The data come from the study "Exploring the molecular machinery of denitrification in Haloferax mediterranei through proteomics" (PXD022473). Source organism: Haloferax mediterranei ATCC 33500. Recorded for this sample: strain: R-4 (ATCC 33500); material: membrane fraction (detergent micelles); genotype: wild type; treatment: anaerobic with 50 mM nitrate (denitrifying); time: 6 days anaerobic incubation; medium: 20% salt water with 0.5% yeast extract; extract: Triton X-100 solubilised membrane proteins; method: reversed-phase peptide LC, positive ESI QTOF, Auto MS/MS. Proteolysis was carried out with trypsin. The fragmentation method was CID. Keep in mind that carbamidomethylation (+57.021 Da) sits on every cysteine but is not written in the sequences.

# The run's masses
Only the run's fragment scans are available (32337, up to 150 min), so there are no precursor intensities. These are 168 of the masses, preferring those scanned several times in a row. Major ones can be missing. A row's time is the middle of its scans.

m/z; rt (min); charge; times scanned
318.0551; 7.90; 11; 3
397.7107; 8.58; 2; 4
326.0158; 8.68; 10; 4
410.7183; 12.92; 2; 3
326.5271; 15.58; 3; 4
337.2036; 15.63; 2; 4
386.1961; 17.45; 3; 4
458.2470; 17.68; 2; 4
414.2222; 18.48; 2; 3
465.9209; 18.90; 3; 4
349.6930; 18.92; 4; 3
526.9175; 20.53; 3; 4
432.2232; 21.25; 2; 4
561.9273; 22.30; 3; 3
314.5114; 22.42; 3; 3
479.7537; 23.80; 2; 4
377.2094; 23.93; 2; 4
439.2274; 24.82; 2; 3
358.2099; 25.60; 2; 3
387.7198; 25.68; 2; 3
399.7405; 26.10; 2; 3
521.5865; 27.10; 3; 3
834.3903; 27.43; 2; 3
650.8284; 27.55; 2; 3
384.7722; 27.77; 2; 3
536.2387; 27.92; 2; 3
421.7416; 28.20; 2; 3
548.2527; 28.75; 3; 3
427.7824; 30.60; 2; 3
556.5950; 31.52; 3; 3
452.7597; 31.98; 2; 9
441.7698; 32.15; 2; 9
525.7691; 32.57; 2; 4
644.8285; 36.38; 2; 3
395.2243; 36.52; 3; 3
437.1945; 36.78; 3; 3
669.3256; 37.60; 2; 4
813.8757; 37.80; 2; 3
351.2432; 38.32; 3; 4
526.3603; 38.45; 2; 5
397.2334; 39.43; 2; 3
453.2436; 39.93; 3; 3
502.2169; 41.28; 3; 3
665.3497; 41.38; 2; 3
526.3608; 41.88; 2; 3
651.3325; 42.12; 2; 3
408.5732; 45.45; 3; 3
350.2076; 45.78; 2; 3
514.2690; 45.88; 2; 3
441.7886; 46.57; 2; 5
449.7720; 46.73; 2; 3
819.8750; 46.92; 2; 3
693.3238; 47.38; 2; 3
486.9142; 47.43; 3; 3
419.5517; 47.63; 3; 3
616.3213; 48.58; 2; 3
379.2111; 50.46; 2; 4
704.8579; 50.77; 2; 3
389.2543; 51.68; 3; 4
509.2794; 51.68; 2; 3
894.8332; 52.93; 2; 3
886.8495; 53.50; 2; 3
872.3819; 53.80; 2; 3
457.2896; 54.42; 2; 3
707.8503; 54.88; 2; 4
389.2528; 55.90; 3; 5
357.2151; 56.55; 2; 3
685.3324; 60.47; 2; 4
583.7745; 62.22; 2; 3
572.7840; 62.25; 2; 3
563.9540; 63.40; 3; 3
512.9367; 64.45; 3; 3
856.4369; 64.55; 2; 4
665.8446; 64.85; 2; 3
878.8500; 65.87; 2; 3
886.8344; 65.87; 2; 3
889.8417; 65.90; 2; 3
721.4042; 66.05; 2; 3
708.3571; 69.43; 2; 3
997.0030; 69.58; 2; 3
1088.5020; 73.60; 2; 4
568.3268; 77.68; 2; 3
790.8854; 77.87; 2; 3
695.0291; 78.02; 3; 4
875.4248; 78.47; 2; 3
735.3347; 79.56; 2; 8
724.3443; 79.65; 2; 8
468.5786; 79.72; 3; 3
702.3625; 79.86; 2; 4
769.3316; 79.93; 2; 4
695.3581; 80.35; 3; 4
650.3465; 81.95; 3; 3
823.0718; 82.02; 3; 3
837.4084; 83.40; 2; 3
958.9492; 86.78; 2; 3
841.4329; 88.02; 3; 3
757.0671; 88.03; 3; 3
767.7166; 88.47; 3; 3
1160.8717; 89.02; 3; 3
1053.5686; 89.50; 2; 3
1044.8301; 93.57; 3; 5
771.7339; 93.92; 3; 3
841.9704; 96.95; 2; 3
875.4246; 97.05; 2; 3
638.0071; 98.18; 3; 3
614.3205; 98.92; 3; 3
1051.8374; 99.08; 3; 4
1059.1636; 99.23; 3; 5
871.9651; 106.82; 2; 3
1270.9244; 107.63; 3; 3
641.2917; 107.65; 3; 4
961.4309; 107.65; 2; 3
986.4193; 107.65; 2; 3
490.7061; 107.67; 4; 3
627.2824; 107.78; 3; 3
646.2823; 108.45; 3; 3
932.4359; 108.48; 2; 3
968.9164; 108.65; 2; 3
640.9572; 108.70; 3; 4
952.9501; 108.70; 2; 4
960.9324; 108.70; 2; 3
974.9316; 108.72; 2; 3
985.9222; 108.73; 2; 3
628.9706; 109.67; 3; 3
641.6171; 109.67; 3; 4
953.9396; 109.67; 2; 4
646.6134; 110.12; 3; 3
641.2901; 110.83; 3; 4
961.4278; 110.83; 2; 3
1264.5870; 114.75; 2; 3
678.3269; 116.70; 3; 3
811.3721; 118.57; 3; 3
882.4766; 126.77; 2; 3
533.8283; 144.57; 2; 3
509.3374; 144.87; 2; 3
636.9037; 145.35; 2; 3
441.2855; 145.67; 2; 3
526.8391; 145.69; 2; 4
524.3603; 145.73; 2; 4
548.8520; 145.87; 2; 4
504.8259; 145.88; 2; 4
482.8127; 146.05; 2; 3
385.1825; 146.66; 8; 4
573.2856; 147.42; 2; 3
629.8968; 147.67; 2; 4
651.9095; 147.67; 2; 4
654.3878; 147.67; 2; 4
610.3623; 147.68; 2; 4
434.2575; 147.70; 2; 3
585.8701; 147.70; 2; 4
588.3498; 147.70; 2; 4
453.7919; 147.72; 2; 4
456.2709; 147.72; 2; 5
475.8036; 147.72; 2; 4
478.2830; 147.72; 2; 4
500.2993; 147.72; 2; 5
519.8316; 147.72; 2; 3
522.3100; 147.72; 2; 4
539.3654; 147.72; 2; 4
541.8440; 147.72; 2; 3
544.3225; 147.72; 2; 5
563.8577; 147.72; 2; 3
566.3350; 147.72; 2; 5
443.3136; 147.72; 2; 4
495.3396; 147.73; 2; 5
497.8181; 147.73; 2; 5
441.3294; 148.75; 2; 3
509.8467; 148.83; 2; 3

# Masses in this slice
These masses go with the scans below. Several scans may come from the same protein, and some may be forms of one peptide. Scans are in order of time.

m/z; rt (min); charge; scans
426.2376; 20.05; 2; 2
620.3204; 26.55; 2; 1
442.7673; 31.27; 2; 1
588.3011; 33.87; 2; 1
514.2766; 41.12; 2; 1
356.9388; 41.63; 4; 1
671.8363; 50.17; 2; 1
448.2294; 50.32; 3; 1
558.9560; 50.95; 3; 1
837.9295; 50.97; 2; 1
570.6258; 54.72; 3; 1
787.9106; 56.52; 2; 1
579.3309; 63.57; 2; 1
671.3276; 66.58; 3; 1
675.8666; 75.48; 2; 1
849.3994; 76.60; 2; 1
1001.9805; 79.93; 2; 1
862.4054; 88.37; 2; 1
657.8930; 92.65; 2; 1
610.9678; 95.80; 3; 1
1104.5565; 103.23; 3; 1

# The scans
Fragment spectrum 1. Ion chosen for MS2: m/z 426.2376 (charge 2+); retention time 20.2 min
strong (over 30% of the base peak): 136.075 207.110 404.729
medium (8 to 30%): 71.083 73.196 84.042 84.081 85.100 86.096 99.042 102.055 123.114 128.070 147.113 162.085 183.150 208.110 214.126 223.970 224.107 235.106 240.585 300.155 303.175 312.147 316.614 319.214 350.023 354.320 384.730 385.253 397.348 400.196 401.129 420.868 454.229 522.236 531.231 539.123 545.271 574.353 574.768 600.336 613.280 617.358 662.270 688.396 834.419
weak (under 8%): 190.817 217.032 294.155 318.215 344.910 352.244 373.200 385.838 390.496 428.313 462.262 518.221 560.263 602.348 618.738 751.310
Candidates, best first: unknown

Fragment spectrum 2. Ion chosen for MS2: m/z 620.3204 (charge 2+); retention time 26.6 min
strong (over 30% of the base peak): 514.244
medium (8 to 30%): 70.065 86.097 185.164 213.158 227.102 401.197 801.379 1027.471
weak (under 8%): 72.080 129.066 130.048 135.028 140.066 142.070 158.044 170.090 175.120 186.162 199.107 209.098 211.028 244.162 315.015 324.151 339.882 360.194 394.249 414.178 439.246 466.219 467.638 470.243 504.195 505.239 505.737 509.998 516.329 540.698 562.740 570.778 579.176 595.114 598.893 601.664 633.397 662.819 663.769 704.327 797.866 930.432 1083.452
Candidates, best first:
  VIPEPTNEGQR [secure, 99%]
Ion assignments:
y1	175.12
y3	360.19
y6	704.33
y7	801.38
y7^2	401.20
y8	930.43
y9	1027.47
y9^2	514.24
y10^2	570.78
b2	213.16
b4	439.25
y9-H2O^2	505.24
y9-NH3^2	505.74
a2	185.16
internal PT	199.11
internal PE	227.10
internal PEP	324.15
Imm-P	70.07
Imm-V	72.08
Imm-L/I	86.10

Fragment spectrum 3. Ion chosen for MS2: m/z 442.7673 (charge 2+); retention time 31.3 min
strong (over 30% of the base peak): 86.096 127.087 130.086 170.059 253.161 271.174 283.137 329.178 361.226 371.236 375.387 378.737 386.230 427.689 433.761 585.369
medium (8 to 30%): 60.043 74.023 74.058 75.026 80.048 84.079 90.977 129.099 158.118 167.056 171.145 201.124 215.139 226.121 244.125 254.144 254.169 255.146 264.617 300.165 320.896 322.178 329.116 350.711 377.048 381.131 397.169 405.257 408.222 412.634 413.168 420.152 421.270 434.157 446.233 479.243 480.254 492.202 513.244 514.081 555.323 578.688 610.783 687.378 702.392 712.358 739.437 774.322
Candidates, best first: unassigned

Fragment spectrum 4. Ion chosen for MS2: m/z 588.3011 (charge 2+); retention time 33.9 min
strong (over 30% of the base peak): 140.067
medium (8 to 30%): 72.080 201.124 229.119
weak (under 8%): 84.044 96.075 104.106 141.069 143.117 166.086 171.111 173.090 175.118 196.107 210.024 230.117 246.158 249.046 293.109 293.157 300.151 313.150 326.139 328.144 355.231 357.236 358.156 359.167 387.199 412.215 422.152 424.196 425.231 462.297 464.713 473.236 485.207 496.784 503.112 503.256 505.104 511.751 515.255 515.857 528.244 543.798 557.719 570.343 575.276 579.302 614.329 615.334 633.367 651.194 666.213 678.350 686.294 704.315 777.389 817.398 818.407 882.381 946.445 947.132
Candidates, best first:
  VAEVYVQPDR [probable, 90%]
Ion assignments:
y1	175.12
y3	387.20
y4	515.26
y5	614.33
y6	777.39
y8^2	503.26
b2	171.11
b3	300.15
a2	143.12
precursor-H2O^2	579.30
Imm-V	72.08
Imm-E-H2O	84.04

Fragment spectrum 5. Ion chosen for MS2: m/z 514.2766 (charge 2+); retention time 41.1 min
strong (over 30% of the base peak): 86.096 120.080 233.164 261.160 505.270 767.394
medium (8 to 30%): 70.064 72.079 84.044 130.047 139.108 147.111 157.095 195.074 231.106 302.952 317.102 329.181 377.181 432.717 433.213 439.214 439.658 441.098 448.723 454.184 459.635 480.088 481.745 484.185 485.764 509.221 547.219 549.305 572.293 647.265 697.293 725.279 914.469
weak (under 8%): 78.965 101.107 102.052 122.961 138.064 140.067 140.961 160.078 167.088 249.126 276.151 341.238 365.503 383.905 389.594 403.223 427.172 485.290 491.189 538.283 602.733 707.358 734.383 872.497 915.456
Candidates, best first:
  IFTQVYEK [secure, 99%]
Ion assignments:
y1	147.11
y2	276.15
y3	439.21
y4	538.28
y6	767.39
y7	914.47
b2	261.16
y7-H2O^2	448.72
b5-NH3	572.29
b6-H2O	734.38
a2	233.16
precursor-H2O^2	505.27
internal TQV	329.18
internal FTQ	377.18
Imm-V	72.08
Imm-E-H2O	84.04
Imm-L/I	86.10
Imm-K	101.11
Imm-F	120.08

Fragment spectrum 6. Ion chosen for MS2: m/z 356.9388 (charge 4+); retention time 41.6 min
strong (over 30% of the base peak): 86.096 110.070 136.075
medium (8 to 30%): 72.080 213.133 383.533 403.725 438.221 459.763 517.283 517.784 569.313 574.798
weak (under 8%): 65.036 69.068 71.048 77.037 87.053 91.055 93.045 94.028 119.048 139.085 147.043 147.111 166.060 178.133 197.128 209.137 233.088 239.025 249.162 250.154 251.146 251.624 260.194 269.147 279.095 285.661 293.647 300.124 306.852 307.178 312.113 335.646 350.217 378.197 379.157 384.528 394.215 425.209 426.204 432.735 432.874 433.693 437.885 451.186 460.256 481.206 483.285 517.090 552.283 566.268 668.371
Candidates, best first:
  IYDDIHVSGHLR [secure, 99%]
Ion assignments:
y3^2	213.13
y5	569.31
y6	668.37
y8^2	459.76
y8^3	306.85
y9^2	517.28
y10^2	574.80
y10^3	383.53
y11^3	437.89
y5-NH3	552.28
y7-H2O^2	394.22
a2	249.16
internal YD	279.10
internal IHV	350.22
Imm-V	72.08
Imm-L/I	86.10
Imm-H	110.07
Imm-Y	136.08

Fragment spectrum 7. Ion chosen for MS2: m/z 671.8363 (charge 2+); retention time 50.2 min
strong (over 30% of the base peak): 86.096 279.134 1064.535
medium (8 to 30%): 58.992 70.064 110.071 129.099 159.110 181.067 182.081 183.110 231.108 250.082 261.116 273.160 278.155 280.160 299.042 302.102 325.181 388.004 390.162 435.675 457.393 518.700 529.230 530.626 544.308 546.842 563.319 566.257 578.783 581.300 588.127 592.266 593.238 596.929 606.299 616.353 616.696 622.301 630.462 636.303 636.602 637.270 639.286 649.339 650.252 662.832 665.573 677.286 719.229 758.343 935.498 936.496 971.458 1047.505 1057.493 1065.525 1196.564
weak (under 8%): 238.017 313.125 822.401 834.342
Candidates, best first:
  VSVGIEHIDDMK [secure, 99%]
Ion assignments:
y2	278.16
y6	758.34
y9	1057.49
y10^2	578.78
y11^2	622.30
b10	1065.53
b11	1196.56
b4-H2O	325.18
b10-H2O	1047.51
a2	159.11
precursor-H2O^2	662.83
Imm-L/I	86.10
Imm-H	110.07

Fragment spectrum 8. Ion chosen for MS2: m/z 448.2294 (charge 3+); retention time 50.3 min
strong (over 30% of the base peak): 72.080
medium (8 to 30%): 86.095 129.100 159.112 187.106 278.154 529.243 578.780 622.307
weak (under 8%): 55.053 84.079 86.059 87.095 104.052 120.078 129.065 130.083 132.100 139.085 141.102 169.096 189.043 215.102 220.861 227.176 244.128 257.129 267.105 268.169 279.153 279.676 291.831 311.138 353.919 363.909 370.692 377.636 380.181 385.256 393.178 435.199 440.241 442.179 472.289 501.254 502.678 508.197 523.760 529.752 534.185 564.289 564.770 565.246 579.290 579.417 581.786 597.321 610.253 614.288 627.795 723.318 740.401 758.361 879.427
Same neutral mass as scan 7, in a different charge state and at about the same time. The peaks in common include scan 7's y2, y6, y10^2 and y11^2.
Candidates, best first:
  VSVGIEHIDDMK [secure, 99%]
Ion assignments:
y2	278.15
y3	393.18
y4	508.20
y6	758.36
y9^2	529.24
y10^2	578.78
y11^2	622.31
b2	187.11
y1-H2O	129.10
y1-NH3	130.08
y7-H2O^2	435.20
b2-H2O	169.10
b3-H2O	268.17
a2	159.11
internal SVG	244.13
internal EH	267.11
Imm-V	72.08
Imm-K-NH3	84.08
Imm-L/I	86.10
Imm-M	104.05

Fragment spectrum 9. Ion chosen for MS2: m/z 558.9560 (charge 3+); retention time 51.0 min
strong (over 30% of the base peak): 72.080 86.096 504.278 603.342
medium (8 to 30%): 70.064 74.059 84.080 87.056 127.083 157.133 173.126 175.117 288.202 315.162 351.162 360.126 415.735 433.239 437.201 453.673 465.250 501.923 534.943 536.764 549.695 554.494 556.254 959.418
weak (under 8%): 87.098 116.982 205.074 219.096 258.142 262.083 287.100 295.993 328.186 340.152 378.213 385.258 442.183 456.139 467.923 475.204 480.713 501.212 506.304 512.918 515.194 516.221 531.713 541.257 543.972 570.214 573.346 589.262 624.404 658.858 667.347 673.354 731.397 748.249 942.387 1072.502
Candidates, best first:
  AGAICTVDGNLVAGTQK [probable, 90%]
Ion assignments:
y1^2	74.06
y4	433.24
y5	504.28
y6	603.34
y8^2	415.74
b10	959.42
b11	1072.50
y2-NH3	258.14
b6-H2O	556.25
b10-NH3	942.39
internal CT	262.08
Imm-V	72.08
Imm-K-NH3	84.08
Imm-L/I	86.10
Imm-N	87.06
Imm-L/I isotope	87.10

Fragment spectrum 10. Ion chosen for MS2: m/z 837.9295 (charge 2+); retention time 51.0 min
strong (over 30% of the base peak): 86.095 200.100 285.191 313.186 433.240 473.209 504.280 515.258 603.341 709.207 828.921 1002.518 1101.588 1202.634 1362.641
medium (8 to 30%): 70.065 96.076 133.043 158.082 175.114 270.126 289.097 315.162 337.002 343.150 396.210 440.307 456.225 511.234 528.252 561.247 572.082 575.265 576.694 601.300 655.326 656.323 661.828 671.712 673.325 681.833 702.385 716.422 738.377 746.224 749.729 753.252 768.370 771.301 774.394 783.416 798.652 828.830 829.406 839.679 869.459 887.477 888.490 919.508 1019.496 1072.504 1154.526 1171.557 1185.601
Same neutral mass as scan 9, in a different charge state and at about the same time. The peaks in common include scan 9's b11, y4, y5 and y6.
Candidates, best first:
  AGAICTVDGNLVAGTQK [secure, 99%]
Ion assignments:
y4	433.24
y5	504.28
y6	603.34
y7	716.42
y9	887.48
y10	1002.52
y11	1101.59
y12	1202.63
y13	1362.64
y13^2	681.83
y14^2	738.38
b3	200.10
b4	313.19
b5	473.21
b7	673.33
b11	1072.50
b12	1171.56
y12-NH3	1185.60
b7-H2O	655.33
b12-NH3	1154.53
a4	285.19
precursor-H2O^2	828.92
precursor-NH3^2	829.41
Imm-L/I	86.10
Imm-C(cam)	133.04

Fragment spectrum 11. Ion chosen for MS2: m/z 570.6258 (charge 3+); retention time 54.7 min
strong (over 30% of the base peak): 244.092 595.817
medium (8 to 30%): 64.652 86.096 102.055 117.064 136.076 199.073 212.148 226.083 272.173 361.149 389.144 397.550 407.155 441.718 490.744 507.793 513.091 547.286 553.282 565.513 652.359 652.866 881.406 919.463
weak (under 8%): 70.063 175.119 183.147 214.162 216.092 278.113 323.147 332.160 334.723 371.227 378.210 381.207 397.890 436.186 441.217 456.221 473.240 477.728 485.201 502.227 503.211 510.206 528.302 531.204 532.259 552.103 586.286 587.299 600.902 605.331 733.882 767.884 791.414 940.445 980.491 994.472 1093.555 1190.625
Candidates, best first:
  ENYLPIVTGHQGEPR [secure, 99%]
Ion assignments:
y1	175.12
y2	272.17
y5	586.29
y8	881.41
y8^2	441.22
y9	980.49
y9^2	490.74
y10	1093.56
y10^2	547.29
y11	1190.63
y11^2	595.82
y12^2	652.36
y13^2	733.88
b2	244.09
b3	407.16
y11-NH3^2	587.30
b2-H2O	226.08
b3-H2O	389.14
b4-H2O	502.23
b4-NH3	503.21
a1	102.06
internal NY	278.11
internal GHQ	323.15
internal IVTG	371.23
Imm-P	70.06
Imm-L/I	86.10
Imm-Y	136.08

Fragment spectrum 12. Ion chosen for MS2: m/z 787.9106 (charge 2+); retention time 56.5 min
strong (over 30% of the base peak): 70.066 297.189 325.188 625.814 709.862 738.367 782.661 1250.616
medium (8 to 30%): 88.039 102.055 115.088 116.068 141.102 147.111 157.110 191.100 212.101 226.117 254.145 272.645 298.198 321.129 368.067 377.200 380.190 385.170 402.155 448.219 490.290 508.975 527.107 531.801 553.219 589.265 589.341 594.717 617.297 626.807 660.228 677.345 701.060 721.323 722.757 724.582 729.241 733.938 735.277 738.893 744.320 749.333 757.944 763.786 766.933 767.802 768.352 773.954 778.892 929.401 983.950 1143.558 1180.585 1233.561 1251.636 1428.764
Candidates, best first:
  VGPAPNSGLYEITEK [secure, 99%]
Ion assignments:
y1	147.11
y3	377.20
y4	490.29
y11	1250.62
y11^2	625.81
y13^2	709.86
y14^2	738.37
b3	254.15
b4	325.19
y11-NH3^2	617.30
b12-H2O	1180.59
a4	297.19
precursor-H2O^2	778.89
internal GPA	226.12
internal PAPN	380.19
Imm-P	70.07
Imm-E	102.06

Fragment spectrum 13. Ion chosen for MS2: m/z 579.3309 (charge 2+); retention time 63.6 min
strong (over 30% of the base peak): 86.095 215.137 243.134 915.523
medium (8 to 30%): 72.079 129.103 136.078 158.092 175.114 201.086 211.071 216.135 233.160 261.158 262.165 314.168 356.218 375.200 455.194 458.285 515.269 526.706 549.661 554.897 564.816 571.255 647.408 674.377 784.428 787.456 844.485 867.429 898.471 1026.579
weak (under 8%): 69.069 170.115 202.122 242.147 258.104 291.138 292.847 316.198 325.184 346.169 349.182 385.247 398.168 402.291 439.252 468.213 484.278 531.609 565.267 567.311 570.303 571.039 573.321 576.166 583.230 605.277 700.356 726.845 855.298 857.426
Candidates, best first:
  LEAGLTDGLIR [secure, 99%]
Ion assignments:
y6	674.38
y7	787.46
y8	844.49
y9	915.52
b2	243.13
b3	314.17
b5	484.28
b7	700.36
y1-NH3	158.09
b6-H2O	567.31
a2	215.14
internal EA	201.09
internal AGL	242.15
Imm-L/I	86.10

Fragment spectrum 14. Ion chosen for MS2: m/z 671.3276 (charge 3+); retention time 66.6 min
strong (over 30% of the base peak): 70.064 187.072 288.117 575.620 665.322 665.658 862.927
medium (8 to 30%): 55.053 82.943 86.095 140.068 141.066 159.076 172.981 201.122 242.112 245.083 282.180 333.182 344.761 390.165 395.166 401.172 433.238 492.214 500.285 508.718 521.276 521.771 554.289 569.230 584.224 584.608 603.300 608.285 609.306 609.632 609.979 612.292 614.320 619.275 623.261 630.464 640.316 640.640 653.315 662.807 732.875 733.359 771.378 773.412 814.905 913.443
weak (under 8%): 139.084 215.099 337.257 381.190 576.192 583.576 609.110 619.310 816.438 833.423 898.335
Candidates, best first:
  GETPYELDDGDKVIFSAR [probable, 90%]
Ion assignments:
y3	333.18
y10^2	554.29
y13^2	732.88
y15^2	862.93
y15^3	575.62
y16^2	913.44
b2	187.07
b3	288.12
y11-NH3^2	603.30
a2	159.08
precursor-H2O^3	665.32
precursor-NH3^3	665.66
internal PYE	390.17
Imm-P	70.06
Imm-L/I	86.10

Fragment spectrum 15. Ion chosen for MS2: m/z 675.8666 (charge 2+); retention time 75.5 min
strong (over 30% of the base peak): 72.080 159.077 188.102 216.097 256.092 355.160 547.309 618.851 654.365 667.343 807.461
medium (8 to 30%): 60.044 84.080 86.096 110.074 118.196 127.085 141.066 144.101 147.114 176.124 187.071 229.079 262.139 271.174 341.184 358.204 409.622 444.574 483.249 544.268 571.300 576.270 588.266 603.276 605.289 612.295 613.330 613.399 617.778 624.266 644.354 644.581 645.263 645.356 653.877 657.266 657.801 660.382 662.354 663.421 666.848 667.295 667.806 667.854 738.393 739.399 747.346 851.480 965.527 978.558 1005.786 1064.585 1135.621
Candidates, best first:
  NTAVNLSYILDK [secure, 99%]
Ion assignments:
y1	147.11
y2	262.14
y6	738.39
y7	851.48
y8	965.53
y9	1064.59
y10	1135.62
y11^2	618.85
b2	216.10
b6	613.33
y3-NH3	358.20
a2	188.10
precursor-NH3^2	667.34
Imm-S	60.04
Imm-V	72.08
Imm-K-NH3	84.08
Imm-L/I	86.10

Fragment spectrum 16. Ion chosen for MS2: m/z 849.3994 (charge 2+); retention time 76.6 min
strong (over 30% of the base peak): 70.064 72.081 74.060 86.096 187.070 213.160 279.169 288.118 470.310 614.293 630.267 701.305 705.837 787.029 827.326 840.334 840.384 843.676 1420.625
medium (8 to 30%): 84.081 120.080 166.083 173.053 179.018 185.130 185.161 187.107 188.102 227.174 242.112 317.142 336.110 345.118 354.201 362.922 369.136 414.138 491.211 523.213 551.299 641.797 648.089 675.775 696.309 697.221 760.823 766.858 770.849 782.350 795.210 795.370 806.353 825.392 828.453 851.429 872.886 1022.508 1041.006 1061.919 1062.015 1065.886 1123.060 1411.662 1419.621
Candidates, best first:
  GETPYELDDGDKVIF [outside chance, 25%]
Ion assignments:
y1	166.08
y2	279.17
y12^2	705.84
b2	187.07
b3	288.12
b13	1419.62
b14^2	766.86
b13-H2O^2	701.31
precursor-H2O^2	840.38
internal ETPY	491.21
Imm-P	70.06
Imm-V	72.08
Imm-T	74.06
Imm-K-NH3	84.08
Imm-L/I	86.10
Imm-F	120.08
b13 isotope	1420.63

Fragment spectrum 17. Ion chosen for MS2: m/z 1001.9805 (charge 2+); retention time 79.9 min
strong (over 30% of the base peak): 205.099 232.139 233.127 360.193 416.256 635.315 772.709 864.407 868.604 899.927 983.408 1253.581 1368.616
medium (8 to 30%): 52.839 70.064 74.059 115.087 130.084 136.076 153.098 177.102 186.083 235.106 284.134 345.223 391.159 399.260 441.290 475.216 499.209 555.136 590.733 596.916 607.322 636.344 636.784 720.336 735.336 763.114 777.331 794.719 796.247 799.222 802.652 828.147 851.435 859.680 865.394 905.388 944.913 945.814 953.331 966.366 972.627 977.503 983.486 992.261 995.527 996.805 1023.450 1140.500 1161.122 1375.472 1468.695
Candidates, best first:
  GFAPYVDLCESQGYALGR [probable, 90%]
Ion assignments:
y2	232.14
y3	345.22
y4	416.26
y6	636.34
y8	851.44
y10	1140.50
y11	1253.58
y12	1368.62
y15^2	864.41
y16^2	899.93
b2	205.10
b6	635.32
b9	1023.45
a2	177.10
a6	607.32
internal PYV	360.19
internal PYVD	475.22
Imm-P	70.06
Imm-Y	136.08

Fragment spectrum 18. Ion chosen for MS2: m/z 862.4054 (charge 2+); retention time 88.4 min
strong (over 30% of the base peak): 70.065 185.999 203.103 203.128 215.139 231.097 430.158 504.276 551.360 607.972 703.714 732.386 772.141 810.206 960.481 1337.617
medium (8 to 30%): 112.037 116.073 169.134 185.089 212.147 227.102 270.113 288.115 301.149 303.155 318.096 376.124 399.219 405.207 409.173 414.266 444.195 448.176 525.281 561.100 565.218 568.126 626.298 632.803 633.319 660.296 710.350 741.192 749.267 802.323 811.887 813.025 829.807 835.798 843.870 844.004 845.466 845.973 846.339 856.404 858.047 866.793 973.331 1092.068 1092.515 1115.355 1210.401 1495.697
Candidates, best first:
  TEGVDFDDLVESELR [secure, 99%]
Ion assignments:
y4	504.28
y5	633.32
y6	732.39
y7	845.47
y11	1337.62
b2	231.10
b3	288.12
a2	203.10

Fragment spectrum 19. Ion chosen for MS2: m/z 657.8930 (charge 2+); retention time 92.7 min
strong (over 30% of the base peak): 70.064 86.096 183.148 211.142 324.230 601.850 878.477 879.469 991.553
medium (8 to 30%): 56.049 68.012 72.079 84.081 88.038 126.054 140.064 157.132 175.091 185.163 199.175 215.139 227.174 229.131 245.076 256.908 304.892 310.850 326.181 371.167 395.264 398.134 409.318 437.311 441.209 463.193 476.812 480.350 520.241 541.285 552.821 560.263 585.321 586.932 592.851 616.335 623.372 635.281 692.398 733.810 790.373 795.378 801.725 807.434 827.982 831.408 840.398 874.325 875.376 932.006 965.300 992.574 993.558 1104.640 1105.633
Candidates, best first:
  LPILADYGLLAR [probable, 90%]
Ion assignments:
y6	692.40
y7	807.43
y8	878.48
y9	991.55
y10	1104.64
y10^2	552.82
b2	211.14
b3	324.23
b4	437.31
b6	623.37
y2-NH3	229.13
a2	183.15
a4	409.32
internal IL	227.17
internal PILA	395.26
Imm-P	70.06
Imm-L/I	86.10
Imm-D	88.04

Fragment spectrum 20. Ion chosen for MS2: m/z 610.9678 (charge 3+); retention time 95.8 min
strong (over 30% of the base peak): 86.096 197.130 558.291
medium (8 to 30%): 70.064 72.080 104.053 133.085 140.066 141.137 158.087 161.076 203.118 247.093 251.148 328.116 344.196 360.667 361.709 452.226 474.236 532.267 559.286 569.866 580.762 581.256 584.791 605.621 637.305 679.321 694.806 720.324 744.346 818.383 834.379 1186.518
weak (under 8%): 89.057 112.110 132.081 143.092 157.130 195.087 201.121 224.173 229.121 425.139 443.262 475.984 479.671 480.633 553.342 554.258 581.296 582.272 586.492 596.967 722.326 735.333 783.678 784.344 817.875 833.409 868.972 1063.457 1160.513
Candidates, best first:
  (+26.02)-LGFVDLPDDLGMYGHR [probable, 85%]
Ion assignments:
y4	532.27
y6	720.32
y6^2	360.67
y7	833.41
y9	1063.46
y10	1160.51
y10^2	580.76
y11^2	637.31
y12^2	694.81
y13^2	744.35
y14^2	817.88
b2	197.13
b3	344.20
b4	443.26
b5	558.29
y13-H2O^2	735.33
a1	112.11
internal GH	195.09
internal PDD	328.12
Imm-P	70.06
Imm-V	72.08
Imm-L/I	86.10
Imm-M	104.05

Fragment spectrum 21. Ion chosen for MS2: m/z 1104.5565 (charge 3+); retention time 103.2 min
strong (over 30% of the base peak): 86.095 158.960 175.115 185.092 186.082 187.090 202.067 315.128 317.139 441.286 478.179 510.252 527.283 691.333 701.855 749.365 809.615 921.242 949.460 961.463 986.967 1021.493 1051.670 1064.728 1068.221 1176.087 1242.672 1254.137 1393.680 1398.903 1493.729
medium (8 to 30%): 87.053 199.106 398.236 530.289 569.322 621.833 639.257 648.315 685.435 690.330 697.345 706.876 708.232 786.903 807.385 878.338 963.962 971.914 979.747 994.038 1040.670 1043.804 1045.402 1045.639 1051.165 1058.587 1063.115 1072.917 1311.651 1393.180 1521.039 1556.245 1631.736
Candidates, best first: no peptide assigned

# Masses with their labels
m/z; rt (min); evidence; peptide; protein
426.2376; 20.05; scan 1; not assigned; -
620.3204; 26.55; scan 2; VIPEPTNEGQR; rnj
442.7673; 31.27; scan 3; not assigned; -
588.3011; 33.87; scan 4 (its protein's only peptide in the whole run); VAEVYVQPDR; DUF7993 domain-containing protein (I3R755) (rests on one peptide)
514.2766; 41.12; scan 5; IFTQVYEK; metC
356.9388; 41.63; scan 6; IYDDIHVSGHLR; rnj
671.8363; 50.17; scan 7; VSVGIEHIDDMK; metC
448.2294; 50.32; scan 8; VSVGIEHIDDMK; metC
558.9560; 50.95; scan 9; AGAICTVDGNLVAGTQK; udp
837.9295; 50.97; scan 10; AGAICTVDGNLVAGTQK; udp
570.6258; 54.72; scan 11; ENYLPIVTGHQGEPR; rnj
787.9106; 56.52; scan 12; VGPAPNSGLYEITEK; ArsR family transcriptional regulator (I3R6D7)
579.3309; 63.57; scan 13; LEAGLTDGLIR; metC
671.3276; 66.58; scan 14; GETPYELDDGDKVIFSAR; rnj
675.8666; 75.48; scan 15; NTAVNLSYILDK; ArsR family transcriptional regulator (I3R6D7)
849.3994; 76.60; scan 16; GETPYELDDGDKVIF (only a guess); rnj, if the peptide is right
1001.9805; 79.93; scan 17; GFAPYVDLCESQGYALGR; rnj
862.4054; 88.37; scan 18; TEGVDFDDLVESELR; ArsR family transcriptional regulator (I3R6D7)
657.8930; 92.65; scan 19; LPILADYGLLAR; ArsR family transcriptional regulator (I3R6D7)
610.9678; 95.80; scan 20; (+26.02)-LGFVDLPDDLGMYGHR; rnj
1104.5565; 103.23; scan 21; not assigned; -

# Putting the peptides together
- Scans 2, 6, 11, 14, 17 and 20: 6 peptides of Ribonuclease J (rnj, I3R851). These scans cover residues 286-301, 317-331, 340-368, 382-393 and 418-435 of its 450 residues. Scan 16 may belong here too.
- Scans 5, 7, 8 and 13: 3 peptides of Cystathionine gamma-synthase (metC, I3R878). These scans cover residues 109-116 and 353-375 of its 386 residues.
- Scans 12, 15, 18 and 19: 4 peptides of ArsR family transcriptional regulator (HFX_2106, I3R6D7). These scans cover residues 21-32, 41-67 and 80-94 of its 104 residues.